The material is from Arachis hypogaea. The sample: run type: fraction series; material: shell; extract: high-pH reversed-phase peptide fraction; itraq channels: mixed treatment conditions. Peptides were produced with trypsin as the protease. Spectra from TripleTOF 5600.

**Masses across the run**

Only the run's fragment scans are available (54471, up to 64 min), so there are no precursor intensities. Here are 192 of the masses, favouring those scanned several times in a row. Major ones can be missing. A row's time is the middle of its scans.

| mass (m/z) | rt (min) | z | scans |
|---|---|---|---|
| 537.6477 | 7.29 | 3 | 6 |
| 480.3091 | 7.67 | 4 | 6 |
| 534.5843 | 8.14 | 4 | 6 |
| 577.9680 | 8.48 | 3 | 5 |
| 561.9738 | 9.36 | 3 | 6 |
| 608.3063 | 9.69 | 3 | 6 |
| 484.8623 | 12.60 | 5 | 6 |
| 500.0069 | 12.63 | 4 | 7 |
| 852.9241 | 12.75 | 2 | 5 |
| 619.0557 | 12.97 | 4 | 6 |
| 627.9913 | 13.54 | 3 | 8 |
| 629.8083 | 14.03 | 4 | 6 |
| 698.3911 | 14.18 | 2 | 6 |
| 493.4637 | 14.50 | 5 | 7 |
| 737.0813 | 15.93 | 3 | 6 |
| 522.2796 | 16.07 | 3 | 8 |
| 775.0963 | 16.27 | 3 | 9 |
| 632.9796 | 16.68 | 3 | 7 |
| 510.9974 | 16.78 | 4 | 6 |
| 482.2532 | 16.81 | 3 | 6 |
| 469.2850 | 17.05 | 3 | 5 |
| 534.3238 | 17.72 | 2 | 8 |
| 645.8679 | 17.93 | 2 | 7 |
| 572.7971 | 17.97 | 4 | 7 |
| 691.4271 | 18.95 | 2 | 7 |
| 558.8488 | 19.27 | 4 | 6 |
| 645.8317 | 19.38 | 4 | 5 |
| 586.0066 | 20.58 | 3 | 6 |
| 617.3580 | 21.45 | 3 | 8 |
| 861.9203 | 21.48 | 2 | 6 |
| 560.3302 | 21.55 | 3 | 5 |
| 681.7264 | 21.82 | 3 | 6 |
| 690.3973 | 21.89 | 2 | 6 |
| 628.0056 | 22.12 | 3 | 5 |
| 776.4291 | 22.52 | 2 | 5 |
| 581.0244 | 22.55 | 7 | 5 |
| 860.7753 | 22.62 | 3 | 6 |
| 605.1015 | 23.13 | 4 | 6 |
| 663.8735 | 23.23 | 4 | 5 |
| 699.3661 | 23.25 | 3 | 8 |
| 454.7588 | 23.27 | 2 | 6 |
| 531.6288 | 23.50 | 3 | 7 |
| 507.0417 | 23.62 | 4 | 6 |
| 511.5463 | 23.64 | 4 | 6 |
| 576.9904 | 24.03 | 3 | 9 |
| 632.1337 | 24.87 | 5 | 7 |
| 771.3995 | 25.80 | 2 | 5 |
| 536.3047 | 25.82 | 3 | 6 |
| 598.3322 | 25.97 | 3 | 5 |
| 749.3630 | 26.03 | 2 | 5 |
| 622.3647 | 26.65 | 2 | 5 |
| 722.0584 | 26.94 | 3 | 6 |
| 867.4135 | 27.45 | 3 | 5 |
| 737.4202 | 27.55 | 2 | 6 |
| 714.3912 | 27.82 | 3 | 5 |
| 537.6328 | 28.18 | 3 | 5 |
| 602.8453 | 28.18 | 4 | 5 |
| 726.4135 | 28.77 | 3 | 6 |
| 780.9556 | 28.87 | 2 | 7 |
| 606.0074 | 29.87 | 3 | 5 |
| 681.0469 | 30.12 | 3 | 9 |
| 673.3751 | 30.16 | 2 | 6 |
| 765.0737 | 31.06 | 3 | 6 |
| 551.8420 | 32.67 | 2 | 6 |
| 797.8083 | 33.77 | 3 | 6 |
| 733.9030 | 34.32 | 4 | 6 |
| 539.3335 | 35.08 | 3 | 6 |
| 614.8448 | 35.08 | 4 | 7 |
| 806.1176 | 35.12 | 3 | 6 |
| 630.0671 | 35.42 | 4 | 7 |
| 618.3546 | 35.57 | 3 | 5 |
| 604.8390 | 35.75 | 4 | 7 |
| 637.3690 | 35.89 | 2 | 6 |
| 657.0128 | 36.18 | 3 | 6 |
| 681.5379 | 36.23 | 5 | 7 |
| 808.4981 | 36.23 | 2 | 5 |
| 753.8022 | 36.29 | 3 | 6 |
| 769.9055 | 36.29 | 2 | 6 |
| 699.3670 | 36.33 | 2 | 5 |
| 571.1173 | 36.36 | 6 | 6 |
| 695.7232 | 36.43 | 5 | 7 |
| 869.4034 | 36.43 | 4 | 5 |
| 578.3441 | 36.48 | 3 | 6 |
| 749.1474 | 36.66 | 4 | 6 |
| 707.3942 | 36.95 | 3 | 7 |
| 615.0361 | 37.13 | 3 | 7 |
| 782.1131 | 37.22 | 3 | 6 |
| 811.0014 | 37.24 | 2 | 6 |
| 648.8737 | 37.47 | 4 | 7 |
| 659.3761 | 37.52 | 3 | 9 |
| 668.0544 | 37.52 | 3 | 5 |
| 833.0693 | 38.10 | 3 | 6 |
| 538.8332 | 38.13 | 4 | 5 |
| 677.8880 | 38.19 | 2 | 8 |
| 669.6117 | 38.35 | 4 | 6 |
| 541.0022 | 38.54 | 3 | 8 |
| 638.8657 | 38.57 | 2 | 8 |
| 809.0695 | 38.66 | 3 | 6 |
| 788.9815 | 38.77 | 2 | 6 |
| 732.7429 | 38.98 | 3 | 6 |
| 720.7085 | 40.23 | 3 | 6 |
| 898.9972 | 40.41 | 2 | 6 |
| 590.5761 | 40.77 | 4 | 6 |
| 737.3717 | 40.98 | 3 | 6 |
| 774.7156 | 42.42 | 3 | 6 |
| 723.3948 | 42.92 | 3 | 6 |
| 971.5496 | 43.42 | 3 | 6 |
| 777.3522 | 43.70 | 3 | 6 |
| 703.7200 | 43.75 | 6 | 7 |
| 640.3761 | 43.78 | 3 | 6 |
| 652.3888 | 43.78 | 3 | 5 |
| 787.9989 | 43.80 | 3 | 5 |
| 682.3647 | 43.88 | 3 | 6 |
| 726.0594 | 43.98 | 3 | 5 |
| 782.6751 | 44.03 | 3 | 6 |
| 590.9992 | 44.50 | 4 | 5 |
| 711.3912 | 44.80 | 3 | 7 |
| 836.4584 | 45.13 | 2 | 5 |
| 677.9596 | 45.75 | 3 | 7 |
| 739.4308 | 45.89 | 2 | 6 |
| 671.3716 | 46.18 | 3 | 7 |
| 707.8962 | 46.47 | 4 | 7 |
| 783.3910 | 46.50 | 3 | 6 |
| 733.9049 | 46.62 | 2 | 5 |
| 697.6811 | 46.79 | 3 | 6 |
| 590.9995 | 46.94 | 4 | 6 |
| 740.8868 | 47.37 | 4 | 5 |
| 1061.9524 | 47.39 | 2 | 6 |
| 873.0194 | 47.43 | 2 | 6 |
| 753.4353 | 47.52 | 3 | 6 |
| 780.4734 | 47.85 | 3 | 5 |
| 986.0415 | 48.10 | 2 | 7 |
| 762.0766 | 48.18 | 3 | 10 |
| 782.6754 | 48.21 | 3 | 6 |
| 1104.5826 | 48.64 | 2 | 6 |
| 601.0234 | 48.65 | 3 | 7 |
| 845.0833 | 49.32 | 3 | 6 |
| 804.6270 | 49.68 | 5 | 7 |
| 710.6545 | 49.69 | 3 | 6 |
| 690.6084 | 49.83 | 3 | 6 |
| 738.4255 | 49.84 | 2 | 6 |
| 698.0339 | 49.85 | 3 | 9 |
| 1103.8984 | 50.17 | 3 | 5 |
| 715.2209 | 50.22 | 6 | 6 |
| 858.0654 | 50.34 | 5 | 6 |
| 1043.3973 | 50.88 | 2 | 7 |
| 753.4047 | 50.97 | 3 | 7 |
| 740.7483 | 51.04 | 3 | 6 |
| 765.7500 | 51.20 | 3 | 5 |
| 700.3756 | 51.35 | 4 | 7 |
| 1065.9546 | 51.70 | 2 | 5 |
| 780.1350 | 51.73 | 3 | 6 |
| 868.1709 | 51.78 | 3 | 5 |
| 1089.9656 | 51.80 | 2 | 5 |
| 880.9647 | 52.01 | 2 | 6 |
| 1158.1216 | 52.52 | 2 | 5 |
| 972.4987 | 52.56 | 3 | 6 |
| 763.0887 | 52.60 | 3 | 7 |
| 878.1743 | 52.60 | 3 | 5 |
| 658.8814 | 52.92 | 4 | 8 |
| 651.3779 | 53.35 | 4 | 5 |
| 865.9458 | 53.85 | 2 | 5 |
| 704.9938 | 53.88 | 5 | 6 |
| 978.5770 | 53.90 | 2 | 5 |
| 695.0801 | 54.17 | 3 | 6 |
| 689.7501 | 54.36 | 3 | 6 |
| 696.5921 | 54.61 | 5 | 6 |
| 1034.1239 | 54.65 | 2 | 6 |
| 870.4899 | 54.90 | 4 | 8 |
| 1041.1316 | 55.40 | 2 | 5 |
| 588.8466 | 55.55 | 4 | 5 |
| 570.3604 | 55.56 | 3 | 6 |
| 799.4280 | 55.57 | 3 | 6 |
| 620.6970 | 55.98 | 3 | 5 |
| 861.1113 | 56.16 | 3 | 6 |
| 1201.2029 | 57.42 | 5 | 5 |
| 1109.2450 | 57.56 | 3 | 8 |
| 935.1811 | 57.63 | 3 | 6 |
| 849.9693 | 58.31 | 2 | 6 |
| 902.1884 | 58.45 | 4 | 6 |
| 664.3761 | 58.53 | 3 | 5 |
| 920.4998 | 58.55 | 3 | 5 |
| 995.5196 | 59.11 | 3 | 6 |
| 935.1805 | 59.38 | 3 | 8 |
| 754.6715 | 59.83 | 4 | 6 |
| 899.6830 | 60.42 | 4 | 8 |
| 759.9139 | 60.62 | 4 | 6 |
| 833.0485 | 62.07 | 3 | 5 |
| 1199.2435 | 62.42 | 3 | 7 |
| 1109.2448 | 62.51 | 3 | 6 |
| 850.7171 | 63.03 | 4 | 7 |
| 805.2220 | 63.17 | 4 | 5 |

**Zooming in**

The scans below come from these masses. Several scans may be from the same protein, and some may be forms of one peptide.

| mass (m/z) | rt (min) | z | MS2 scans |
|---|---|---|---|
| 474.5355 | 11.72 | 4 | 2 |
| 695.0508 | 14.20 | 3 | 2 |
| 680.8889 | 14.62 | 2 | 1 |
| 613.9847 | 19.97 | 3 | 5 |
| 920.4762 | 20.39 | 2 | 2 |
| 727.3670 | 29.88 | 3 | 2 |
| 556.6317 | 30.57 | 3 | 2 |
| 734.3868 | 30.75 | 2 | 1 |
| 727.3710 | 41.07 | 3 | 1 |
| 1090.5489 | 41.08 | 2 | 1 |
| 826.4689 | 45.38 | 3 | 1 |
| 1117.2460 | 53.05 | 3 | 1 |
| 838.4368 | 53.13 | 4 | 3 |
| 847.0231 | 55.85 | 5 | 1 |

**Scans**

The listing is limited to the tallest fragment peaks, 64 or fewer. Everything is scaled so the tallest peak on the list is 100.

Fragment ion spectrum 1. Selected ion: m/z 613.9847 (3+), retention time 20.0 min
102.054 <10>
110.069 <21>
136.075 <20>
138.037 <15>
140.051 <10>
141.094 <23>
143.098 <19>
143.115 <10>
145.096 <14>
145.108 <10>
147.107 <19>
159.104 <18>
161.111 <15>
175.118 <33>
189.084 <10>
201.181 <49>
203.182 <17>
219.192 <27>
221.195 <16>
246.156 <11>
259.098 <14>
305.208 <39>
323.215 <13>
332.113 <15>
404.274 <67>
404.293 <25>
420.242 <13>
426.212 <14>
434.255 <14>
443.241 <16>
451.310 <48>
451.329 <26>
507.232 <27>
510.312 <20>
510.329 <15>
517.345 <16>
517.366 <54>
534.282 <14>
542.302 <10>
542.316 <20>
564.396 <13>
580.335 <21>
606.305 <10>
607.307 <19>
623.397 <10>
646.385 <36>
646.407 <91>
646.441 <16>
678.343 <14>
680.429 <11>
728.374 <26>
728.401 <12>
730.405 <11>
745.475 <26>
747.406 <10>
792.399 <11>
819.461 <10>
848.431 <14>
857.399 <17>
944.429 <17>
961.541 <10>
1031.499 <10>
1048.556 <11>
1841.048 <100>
Match: [iTRAQ8plex]-VLEVSSEDAVNM[Oxidation]AR
ID confidence: 99%
Could also be: none close
Source protein: Cysteine synthase (Ahy_B04g072149, A0A444ZMJ6)
Peak annotations:
- 102.054: immonium E
- 175.118: y1
- 246.156: y2
- 404.274: b1
- 507.232: y4
- 517.366: b2
- 542.302: y5-CH4SO
- 606.305: y5
- 646.407: b3
- 745.475: b4

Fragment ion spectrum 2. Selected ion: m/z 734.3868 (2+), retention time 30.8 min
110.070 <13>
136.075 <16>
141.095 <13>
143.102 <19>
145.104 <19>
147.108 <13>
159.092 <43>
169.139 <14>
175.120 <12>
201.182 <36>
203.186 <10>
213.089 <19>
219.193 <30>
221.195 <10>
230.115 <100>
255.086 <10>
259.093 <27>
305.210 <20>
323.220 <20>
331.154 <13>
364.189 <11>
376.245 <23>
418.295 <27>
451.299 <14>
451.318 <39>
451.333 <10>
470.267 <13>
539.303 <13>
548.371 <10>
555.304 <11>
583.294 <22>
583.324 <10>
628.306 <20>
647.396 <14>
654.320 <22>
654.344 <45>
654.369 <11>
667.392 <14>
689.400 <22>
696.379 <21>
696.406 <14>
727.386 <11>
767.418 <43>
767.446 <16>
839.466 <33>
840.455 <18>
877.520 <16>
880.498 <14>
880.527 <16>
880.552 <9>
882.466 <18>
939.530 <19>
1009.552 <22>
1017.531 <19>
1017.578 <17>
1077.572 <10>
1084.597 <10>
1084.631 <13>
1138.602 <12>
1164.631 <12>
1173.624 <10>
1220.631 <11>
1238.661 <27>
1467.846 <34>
Match: [iTRAQ8plex]-AYDLLEQTPN
ID confidence: 99%
Could also be: none close
Source protein: Cysteine synthase (Ahy_B04g072149, A0A444ZMJ6)
Peak annotations:
- 136.075: immonium Y
- 213.089: y2-NH3
- 230.115: y2
- 305.210: intact tag
- 376.245: b1
- 539.303: b2
- 654.344: b3
- 767.418: b4
- 880.498: b5
- 1009.552: b6
- 1220.631: b8-H2O
- 1238.661: b8

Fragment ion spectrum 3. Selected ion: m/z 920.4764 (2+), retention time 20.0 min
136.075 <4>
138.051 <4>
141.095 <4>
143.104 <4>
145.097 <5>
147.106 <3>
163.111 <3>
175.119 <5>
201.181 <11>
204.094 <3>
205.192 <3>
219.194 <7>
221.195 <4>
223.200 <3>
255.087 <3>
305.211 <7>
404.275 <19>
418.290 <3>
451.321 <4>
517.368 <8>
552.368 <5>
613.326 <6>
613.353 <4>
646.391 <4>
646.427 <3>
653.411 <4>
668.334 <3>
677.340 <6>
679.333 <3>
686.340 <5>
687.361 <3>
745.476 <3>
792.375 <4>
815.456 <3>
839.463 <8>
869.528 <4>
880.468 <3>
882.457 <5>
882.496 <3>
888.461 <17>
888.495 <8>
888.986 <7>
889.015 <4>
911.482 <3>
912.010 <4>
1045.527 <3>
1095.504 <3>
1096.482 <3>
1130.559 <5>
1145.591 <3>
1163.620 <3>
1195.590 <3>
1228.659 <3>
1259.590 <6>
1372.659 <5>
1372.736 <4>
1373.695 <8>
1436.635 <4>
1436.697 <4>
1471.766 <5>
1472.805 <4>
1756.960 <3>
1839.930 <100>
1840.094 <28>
The same neutral mass as scan 1, in a different charge state and at about the same time. Recurring here: scan 1's b1, b2, b4 and y1.
Match: [iTRAQ8plex]-VLEVSSEDAVNM[Oxidation]AR
ID confidence: 90%
Could also be: none close
Source protein: Cysteine synthase (Ahy_B04g072149, A0A444ZMJ6)
Peak annotations:
- 175.119: y1
- 305.211: intact tag
- 404.275: b1
- 517.368: b2
- 677.340: y6
- 745.476: b4
- 792.375: y7
- 911.482: parent-H2O^2+
- 1145.591: b8-H2O
- 1163.620: b8
- 1259.590: y12-CH4SO
- 1436.697: y13

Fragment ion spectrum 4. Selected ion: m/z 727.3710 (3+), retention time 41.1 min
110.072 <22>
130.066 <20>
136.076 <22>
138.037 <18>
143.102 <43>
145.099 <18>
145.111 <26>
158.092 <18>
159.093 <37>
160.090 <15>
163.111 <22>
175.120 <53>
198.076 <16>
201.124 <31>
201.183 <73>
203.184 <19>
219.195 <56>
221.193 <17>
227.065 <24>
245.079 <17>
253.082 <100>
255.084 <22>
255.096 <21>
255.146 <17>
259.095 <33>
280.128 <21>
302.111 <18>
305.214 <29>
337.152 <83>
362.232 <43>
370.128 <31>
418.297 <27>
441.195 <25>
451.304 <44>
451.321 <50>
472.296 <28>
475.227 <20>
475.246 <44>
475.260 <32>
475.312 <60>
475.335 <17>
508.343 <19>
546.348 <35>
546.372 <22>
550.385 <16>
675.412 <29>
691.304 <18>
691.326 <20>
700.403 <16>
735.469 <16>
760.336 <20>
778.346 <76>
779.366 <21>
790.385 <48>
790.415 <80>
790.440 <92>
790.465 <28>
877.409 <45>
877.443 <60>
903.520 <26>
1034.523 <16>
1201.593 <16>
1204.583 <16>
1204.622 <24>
Match: [iTRAQ8plex]-GLAEDIEN[Deamidated]GVVSTDWNR
ID confidence: 60%
Could also be: [iTRAQ8plex]-GLAEDIENGVVSTDWNR as its M+1 isotope (prob. 35%)
Source protein: SNU114 homolog (Ahy_A01g001309, A0A445EN56)
Peak annotations for the leading candidate:
- 158.092: y1-NH3
- 159.093: immonium W
- 175.120: y1
- 305.214: intact tag
- 337.152: y5-H2O^2+
- 362.232: b1
- 475.246: y3
- 475.312: b2
- 546.348: b3
- 691.326: y5
- 760.336: y6-H2O
- 778.346: y6
- 790.415: b5
- 877.409: y7
- 903.520: b6
- 1204.583: b9

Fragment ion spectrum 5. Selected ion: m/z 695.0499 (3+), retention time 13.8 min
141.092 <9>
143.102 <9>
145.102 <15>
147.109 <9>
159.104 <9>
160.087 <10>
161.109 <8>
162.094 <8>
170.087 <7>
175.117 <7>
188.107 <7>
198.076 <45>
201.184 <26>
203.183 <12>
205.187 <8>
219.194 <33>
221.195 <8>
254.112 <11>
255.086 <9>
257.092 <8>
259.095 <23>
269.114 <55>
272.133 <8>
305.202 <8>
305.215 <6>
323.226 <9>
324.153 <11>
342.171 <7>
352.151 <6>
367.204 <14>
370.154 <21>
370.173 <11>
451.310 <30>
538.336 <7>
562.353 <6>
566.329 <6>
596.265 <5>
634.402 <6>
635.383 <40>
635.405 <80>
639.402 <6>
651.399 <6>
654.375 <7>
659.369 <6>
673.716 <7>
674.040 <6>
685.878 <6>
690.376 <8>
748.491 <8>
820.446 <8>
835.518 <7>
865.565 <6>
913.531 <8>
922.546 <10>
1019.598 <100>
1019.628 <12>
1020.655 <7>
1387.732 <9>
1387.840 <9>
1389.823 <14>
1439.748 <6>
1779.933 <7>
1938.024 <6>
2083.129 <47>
Match: [iTRAQ8plex]-DRPALAM[Oxidation]IEDAEK[iTRAQ8plex]
ID confidence: 90%
Could also be: none close
Source protein: Cysteine synthase (Ahy_B04g072149, A0A444ZMJ6)
Peak annotations:
- 305.215: intact tag
- 451.310: y1
- 562.353: y2-H2O
- 651.399: y3
- 659.369: b9^2+
- 673.716: parent-CH4SO^3+
- 2083.129: parent

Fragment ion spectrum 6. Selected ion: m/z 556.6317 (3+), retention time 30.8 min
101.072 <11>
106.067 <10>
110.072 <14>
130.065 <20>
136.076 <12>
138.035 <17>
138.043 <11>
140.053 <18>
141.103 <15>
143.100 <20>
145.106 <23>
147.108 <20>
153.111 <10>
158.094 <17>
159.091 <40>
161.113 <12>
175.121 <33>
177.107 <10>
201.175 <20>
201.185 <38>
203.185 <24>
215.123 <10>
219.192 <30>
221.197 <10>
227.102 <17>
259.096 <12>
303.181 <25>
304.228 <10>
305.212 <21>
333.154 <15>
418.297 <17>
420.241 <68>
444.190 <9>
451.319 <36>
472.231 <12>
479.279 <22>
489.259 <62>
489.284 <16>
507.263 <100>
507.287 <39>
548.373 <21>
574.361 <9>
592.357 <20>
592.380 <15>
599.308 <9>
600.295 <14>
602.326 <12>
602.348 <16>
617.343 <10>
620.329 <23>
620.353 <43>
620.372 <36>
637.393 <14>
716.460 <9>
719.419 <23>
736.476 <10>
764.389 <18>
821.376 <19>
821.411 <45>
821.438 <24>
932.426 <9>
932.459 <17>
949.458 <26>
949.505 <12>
Match: [iTRAQ8plex]-DSIVQGFQWGAR
ID confidence: 99%
Could also be: none close
Source protein: SNU114 homolog (Ahy_A01g001309, A0A445EN56)
Peak annotations:
- 101.072: immonium Q
- 158.094: y1-NH3
- 159.091: immonium W
- 175.121: y1
- 303.181: y3
- 305.212: intact tag
- 420.241: b1
- 472.231: y4-NH3
- 479.279: a2
- 489.259: y4
- 507.263: b2
- 592.357: a3
- 600.295: y5-NH3
- 602.348: b3-H2O
- 620.353: b3
- 719.419: b4
- 764.389: y6
- 821.411: y7
- 932.426: y8-NH3
- 949.458: y8

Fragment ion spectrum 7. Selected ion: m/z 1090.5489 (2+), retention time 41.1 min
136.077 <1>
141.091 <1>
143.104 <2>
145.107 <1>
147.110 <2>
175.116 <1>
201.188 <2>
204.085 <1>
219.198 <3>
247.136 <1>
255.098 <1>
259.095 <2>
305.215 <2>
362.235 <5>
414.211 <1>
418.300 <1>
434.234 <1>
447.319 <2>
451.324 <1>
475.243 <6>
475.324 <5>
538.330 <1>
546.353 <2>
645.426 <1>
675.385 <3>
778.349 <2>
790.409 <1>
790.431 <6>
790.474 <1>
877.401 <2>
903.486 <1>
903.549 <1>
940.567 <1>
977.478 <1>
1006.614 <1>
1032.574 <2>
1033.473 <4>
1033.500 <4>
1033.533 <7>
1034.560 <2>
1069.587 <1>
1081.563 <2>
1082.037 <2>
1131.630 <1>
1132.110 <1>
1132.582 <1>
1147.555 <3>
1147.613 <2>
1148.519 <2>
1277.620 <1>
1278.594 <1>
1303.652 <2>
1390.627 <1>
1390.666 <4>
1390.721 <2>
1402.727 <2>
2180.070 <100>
Match: [iTRAQ8plex]-GLAEDIEN[Deamidated]GVVSTDWNR
ID confidence: 85%
Could also be: none close
Source protein: SNU114 homolog (Ahy_A01g001309, A0A445EN56)
Peak annotations:
- 175.116: y1
- 362.235: b1
- 447.319: a2
- 475.243: y3
- 475.324: b2
- 546.353: b3
- 675.385: b4
- 778.349: y6
- 790.431: b5
- 877.401: y7
- 903.486: b6
- 1033.500: y9
- 1082.037: parent-NH3^2+
- 1147.555: b8
- 1148.519: y10
- 1303.652: b10
- 1390.666: y12
- 1402.727: b11
- 2180.070: parent

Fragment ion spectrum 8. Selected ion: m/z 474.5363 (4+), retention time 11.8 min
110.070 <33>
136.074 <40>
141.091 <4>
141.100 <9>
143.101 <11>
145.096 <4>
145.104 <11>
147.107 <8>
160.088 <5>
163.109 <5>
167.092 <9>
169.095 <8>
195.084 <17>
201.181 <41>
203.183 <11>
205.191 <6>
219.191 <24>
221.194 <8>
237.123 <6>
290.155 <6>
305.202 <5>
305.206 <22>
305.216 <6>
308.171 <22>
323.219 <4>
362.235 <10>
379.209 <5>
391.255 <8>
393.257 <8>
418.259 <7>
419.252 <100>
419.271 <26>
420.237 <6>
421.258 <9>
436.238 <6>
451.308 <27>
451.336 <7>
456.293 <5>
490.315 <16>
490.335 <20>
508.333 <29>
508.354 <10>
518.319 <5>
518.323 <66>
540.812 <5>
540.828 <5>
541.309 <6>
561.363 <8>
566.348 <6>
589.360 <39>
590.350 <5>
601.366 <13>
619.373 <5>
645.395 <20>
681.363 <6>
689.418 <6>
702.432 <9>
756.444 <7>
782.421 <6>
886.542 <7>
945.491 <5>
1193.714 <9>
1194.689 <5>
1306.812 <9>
Match: [iTRAQ8plex]-NVALIGHLQHGK[iTRAQ8plex]
ID confidence: 90%
Could also be: none close
Source protein: SNU114 homolog (Ahy_A01g001309, A0A445EN56)
Peak annotations:
- 110.070: immonium H
- 308.171: int. IGH
- 379.209: int. HLQ
- 391.255: a1
- 419.252: b1
- 421.258: int. LIGH
- 490.335: a2
- 508.333: y2
- 518.323: b2
- 540.812: y7^2+
- 541.309: y7^2+ M+1
- 561.363: a3
- 589.360: b3
- 645.395: y3
- 689.418: y10^2+
- 702.432: b4
- 756.444: y4-NH3
- 886.542: y5
- 1193.714: y8
- 1306.812: y9

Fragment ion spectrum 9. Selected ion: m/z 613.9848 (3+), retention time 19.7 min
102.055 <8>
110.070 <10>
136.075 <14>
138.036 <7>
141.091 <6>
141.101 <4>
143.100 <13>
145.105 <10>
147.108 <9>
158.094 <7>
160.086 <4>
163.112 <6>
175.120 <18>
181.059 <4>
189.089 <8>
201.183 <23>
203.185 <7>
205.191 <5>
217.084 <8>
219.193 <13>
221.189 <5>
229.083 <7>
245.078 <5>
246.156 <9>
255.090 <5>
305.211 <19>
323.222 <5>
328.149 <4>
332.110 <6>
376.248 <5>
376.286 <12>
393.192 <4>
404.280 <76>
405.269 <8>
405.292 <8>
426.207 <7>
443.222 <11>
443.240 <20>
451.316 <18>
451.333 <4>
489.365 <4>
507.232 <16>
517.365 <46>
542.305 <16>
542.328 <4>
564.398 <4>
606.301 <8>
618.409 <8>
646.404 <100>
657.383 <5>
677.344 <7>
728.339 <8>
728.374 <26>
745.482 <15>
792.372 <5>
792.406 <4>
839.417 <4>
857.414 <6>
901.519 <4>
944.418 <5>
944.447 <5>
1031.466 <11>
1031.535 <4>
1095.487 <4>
The same precursor as scan 1 and at about the same time. Shared peaks include that scan's b1, b2, b3, b4, y1, y2, y4 and y5.
Match: [iTRAQ8plex]-VLEVSSEDAVNM[Oxidation]AR
ID confidence: 99%
Could also be: none close
Source protein: Cysteine synthase (Ahy_B04g072149, A0A444ZMJ6)
Peak annotations:
- 102.055: immonium E
- 158.094: y1-NH3
- 175.120: y1
- 189.089: int. SE-CO
- 217.084: int. SE
- 245.078: int. ED
- 246.156: y2
- 305.211: intact tag
- 332.110: int. SED
- 376.286: a1
- 393.192: y3
- 404.280: b1
- 443.240: y4-CH4SO
- 489.365: a2
- 507.232: y4
- 517.365: b2
- 542.305: y5-CH4SO
- 606.301: y5
- 618.409: a3
- 646.404: b3
- 677.344: y6
- 728.374: y7-CH4SO
- 745.482: b4
- 792.372: y7
- 857.414: y8-CH4SO
- 901.519: b6-H2O
- 944.447: y9-CH4SO
- 1095.487: y10

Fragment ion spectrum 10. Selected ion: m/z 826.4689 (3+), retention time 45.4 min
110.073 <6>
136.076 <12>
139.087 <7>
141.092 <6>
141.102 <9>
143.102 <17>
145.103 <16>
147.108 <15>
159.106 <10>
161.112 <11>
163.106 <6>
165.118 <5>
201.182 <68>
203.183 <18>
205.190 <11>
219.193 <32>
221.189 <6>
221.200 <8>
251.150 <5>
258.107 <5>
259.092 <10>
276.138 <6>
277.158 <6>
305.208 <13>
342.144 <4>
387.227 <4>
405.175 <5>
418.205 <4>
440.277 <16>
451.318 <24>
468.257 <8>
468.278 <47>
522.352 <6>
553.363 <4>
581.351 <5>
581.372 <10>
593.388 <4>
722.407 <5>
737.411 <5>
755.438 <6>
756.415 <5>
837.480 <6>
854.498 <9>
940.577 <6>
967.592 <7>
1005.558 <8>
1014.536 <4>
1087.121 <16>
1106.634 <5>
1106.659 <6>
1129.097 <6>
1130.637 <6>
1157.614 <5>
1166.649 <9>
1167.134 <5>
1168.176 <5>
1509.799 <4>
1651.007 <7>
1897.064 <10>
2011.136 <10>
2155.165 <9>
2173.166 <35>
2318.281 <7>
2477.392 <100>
Match: [iTRAQ8plex]-YLSSVLFQELRDEAAK[iTRAQ8plex]
ID confidence: 99%
Could also be: none close
Source protein: Cysteine synthase (Ahy_B04g072149, A0A444ZMJ6)
Peak annotations:
- 136.076: immonium Y
- 387.227: int. LSSV
- 440.277: a1
- 451.318: y1
- 468.278: b1
- 522.352: y2
- 553.363: a2
- 581.351: b2
- 593.388: y3
- 737.411: b4-H2O
- 755.438: b4
- 837.480: y5
- 854.498: b5
- 967.592: b6
- 1005.558: y15^2+
- 1106.659: y7
- 1897.064: y14
- 2477.392: parent

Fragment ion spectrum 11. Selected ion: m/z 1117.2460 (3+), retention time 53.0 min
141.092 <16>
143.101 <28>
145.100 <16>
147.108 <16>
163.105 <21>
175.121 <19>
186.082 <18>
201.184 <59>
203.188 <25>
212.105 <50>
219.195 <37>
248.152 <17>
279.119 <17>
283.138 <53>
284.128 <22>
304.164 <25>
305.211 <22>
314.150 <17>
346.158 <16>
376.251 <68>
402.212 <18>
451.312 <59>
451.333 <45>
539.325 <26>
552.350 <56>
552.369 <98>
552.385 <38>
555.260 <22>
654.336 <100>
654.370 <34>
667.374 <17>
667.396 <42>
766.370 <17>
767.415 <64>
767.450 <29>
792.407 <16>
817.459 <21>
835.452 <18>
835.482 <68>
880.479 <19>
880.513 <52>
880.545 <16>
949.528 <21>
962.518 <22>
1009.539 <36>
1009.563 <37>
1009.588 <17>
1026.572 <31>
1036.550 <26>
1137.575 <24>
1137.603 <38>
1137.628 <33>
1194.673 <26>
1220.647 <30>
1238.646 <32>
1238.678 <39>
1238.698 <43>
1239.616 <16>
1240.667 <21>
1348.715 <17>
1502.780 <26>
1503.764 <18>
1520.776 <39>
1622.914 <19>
Against scan 2, the neutral mass is about 1881.96 Da heavier. The peaks in common include scan 2's b1, b3, b4, b5, b6 and b8.
Match: [iTRAQ8plex]-AYDLLEQTPNAFMLQQFSNPANTK[iTRAQ8plex]
ID confidence: 90%
Could also be: none close
Source protein: Cysteine synthase (Ahy_B04g072149, A0A444ZMJ6)
Peak annotations:
- 283.138: int. PNA
- 305.211: intact tag
- 376.251: b1
- 451.312: y1
- 552.369: y2
- 654.336: b3
- 767.415: b4
- 817.459: y5-NH3
- 880.513: b5
- 1009.539: b6
- 1137.603: b7
- 1220.647: b8-H2O
- 1238.646: b8
- 1348.715: y21^2+
- 1502.780: b11-H2O
- 1503.764: b11-NH3
- 1520.776: b11

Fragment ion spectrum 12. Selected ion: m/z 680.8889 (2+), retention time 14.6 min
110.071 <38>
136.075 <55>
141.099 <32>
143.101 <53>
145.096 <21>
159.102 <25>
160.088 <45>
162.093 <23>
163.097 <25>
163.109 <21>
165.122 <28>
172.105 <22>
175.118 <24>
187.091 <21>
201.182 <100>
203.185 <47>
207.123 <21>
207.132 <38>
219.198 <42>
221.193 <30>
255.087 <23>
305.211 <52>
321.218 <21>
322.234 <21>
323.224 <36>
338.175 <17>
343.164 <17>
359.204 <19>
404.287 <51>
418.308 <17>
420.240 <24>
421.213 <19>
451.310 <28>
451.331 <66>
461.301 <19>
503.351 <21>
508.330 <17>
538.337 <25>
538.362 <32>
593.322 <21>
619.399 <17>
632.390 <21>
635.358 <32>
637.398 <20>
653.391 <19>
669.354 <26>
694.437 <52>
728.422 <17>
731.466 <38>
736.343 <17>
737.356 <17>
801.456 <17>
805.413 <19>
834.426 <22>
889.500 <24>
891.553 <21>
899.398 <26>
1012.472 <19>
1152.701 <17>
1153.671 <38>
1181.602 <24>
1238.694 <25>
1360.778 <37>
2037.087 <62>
Match: no peptide assigned

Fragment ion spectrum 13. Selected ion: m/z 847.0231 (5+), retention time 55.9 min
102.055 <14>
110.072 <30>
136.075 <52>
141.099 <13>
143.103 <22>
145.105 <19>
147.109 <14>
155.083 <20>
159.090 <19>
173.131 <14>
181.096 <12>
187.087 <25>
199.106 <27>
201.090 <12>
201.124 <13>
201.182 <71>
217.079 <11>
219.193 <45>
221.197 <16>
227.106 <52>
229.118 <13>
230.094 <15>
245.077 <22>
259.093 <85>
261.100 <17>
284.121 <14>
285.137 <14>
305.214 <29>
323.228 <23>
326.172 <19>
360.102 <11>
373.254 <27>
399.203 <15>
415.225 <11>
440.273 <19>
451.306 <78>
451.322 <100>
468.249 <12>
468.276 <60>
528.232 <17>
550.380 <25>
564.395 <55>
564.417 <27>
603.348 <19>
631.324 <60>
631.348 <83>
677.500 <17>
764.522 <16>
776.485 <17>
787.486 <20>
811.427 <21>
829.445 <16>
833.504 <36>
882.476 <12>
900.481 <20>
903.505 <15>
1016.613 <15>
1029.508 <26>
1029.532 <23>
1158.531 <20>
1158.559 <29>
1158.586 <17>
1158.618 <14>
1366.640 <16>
Match: [iTRAQ8plex]-YYPTAEEVYGEDVETLVMDEDEQSLEQSIIK[iTRAQ8plex]
ID confidence: 90%
Could also be: none close
Source protein: SNU114 homolog (Ahy_A01g001309, A0A445EN56)
Peak annotations:
- 102.055: immonium E
- 136.075: immonium Y
- 305.214: intact tag
- 440.273: a1
- 451.322: y1
- 468.276: b1
- 528.232: int. PTAEE
- 564.395: y2
- 603.348: a2
- 631.348: b2
- 764.522: y4
- 811.427: b4-H2O
- 829.445: b4
- 882.476: b5-H2O
- 900.481: b5
- 1029.508: b6
- 1158.559: b7

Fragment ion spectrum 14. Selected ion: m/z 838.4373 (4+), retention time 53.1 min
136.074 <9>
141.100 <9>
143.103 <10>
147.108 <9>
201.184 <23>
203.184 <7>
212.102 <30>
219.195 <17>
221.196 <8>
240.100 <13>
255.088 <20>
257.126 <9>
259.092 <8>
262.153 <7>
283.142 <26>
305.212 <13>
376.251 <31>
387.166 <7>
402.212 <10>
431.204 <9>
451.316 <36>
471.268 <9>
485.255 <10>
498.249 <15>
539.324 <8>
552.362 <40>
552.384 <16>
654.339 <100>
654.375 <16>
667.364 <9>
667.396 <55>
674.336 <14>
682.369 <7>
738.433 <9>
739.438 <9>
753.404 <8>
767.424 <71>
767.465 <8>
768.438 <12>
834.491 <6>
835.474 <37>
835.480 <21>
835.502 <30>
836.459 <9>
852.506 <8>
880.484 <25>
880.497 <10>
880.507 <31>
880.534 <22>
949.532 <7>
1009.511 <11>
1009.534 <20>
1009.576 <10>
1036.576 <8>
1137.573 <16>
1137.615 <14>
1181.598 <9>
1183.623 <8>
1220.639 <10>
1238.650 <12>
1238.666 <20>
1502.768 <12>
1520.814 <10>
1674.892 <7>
Against scan 11, this peptide measures about 1.00 Da heavier. Recurring here: that scan's b3, b4, b5, b6, b7, b8, y1 and y2.
Match: [iTRAQ8plex]-AYDLLEQTPNAFMLQQFSNPAN[Deamidated]TK[iTRAQ8plex]
ID confidence: 99%
Could also be: none close
Source protein: Cysteine synthase (Ahy_B04g072149, A0A444ZMJ6)
Peak annotations:
- 136.074: immonium Y
- 212.102: int. PN
- 257.126: int. QQ
- 283.142: int. PNA
- 305.212: intact tag
- 376.251: b1
- 451.316: y1
- 552.362: y2
- 654.339: b3
- 667.396: y3
- 674.336: int. PNAFML
- 738.433: y4
- 767.424: b4
- 835.480: y5
- 880.507: b5
- 949.532: y6
- 1009.534: b6
- 1036.576: y7
- 1137.615: b7
- 1183.623: y8
- 1220.639: b8-H2O
- 1238.650: b8
- 1502.768: b11-H2O
- 1520.814: b11

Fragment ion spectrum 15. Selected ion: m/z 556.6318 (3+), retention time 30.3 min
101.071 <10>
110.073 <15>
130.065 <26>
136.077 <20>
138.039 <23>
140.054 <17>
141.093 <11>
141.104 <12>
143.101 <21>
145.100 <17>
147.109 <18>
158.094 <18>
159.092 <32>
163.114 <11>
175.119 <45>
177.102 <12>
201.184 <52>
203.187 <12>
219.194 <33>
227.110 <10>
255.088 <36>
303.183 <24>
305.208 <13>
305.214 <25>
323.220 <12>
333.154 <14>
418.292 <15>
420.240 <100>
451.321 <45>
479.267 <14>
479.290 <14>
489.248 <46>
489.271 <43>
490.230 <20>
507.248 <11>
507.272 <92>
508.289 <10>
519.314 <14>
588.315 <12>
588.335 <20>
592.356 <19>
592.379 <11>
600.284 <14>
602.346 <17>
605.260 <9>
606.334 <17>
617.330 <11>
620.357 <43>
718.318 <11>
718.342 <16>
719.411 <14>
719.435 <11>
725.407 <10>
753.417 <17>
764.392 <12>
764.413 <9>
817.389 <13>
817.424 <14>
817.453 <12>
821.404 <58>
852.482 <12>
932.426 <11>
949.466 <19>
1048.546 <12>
The same precursor as scan 6 and at about the same time. Recurring here: that scan's b3, b4, y1, y3, y4, y6, y7 and y8.
Match: [iTRAQ8plex]-DSIVQGFQWGAR
ID confidence: 99%
Could also be: none close
Source protein: SNU114 homolog (Ahy_A01g001309, A0A445EN56)
Peak annotations:
- 101.071: immonium Q
- 158.094: y1-NH3
- 159.092: immonium W
- 175.119: y1
- 303.183: y3
- 305.214: intact tag
- 333.154: int. QGF
- 420.240: b1
- 479.267: a2
- 489.248: y4
- 489.271: b2-H2O
- 507.272: b2
- 592.356: a3
- 600.284: y5-NH3
- 602.346: b3-H2O
- 620.357: b3
- 719.435: b4
- 764.392: y6
- 821.404: y7
- 932.426: y8-NH3
- 949.466: y8
- 1048.546: y9

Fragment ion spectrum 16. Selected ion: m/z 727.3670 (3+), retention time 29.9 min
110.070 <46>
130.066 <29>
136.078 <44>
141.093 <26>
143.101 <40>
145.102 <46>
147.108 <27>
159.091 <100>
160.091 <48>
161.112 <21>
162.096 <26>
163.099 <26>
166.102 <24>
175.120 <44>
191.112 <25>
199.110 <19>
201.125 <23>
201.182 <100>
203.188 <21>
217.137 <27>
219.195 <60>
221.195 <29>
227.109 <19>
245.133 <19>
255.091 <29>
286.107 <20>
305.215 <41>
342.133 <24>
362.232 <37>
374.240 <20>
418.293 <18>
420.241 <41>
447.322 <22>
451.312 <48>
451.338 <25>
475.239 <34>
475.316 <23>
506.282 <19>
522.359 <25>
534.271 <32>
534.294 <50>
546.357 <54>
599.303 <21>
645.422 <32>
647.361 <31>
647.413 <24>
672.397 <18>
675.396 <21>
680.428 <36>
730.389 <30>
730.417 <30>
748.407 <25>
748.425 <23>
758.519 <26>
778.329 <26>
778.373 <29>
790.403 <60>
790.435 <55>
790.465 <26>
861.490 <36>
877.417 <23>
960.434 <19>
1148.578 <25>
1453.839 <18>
The same neutral mass as scan 7, in a different charge state, but 11 min earlier. Shared peaks include that scan's b1, b2, b3, b4, b5, y1, y3 and y7.
Match: [iTRAQ8plex]-GLAEDIEN[Deamidated]GVVSTDWNR
ID confidence: 80%
Could also be: [iTRAQ8plex]-GLAEDIENGVVSTDWNR as its M+1 isotope (prob. 10%)
Source protein: SNU114 homolog (Ahy_A01g001309, A0A445EN56)
Peak annotations for the leading candidate:
- 159.091: immonium W
- 175.120: y1
- 305.215: intact tag
- 362.232: b1
- 447.322: a2
- 475.239: y3
- 475.316: b2
- 546.357: b3
- 675.396: b4
- 790.435: b5
- 877.417: y7

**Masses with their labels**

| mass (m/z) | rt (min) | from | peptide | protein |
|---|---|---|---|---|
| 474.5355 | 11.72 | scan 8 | [iTRAQ8plex]-NVALIGHLQHGK[iTRAQ8plex] | SNU114 homolog (A0A445EN56) |
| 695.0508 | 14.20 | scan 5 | [iTRAQ8plex]-DRPALAM[Oxidation]IEDAEK[iTRAQ8plex] | Cysteine synthase (A0A444ZMJ6) |
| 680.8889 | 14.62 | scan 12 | unknown | - |
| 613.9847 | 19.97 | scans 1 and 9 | [iTRAQ8plex]-VLEVSSEDAVNM[Oxidation]AR | Cysteine synthase (A0A444ZMJ6) |
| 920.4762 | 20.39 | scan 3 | [iTRAQ8plex]-VLEVSSEDAVNM[Oxidation]AR | Cysteine synthase (A0A444ZMJ6) |
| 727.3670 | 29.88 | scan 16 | [iTRAQ8plex]-GLAEDIEN[Deamidated]GVVSTDWNR (uncertain) | SNU114 homolog (A0A445EN56) |
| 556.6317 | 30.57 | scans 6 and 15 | [iTRAQ8plex]-DSIVQGFQWGAR | SNU114 homolog (A0A445EN56) |
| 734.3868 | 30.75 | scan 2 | [iTRAQ8plex]-AYDLLEQTPN | Cysteine synthase (A0A444ZMJ6) |
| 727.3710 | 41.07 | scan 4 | [iTRAQ8plex]-GLAEDIEN[Deamidated]GVVSTDWNR (uncertain) | SNU114 homolog (A0A445EN56) |
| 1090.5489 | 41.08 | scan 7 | [iTRAQ8plex]-GLAEDIEN[Deamidated]GVVSTDWNR | SNU114 homolog (A0A445EN56) |
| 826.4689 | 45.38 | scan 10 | [iTRAQ8plex]-YLSSVLFQELRDEAAK[iTRAQ8plex] | Cysteine synthase (A0A444ZMJ6) |
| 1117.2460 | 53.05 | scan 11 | [iTRAQ8plex]-AYDLLEQTPNAFMLQQFSNPANTK[iTRAQ8plex] | Cysteine synthase (A0A444ZMJ6) |
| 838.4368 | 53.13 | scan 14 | [iTRAQ8plex]-AYDLLEQTPNAFMLQQFSNPAN[Deamidated]TK[iTRAQ8plex] | Cysteine synthase (A0A444ZMJ6) |
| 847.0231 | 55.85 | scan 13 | [iTRAQ8plex]-YYPTAEEVYGEDVETLVMDEDEQSLEQSIIK[iTRAQ8plex] | SNU114 homolog (A0A445EN56) |

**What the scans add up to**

- Scans 1, 2, 3, 5, 9, 10, 11 and 14: 5 peptides of Cysteine synthase (Ahy_B04g072149, A0A444ZMJ6). These scans cover residues 102-114, 187-210, 302-315 and 361-376 of its 383 residues.
- Scans 4, 6, 7, 8, 13, 15 and 16: 4 peptides of SNU114 homolog (Ahy_A01g001309, A0A445EN56). These scans cover residues 85-115, 150-161, 719-735 and 788-799 of its 997 residues.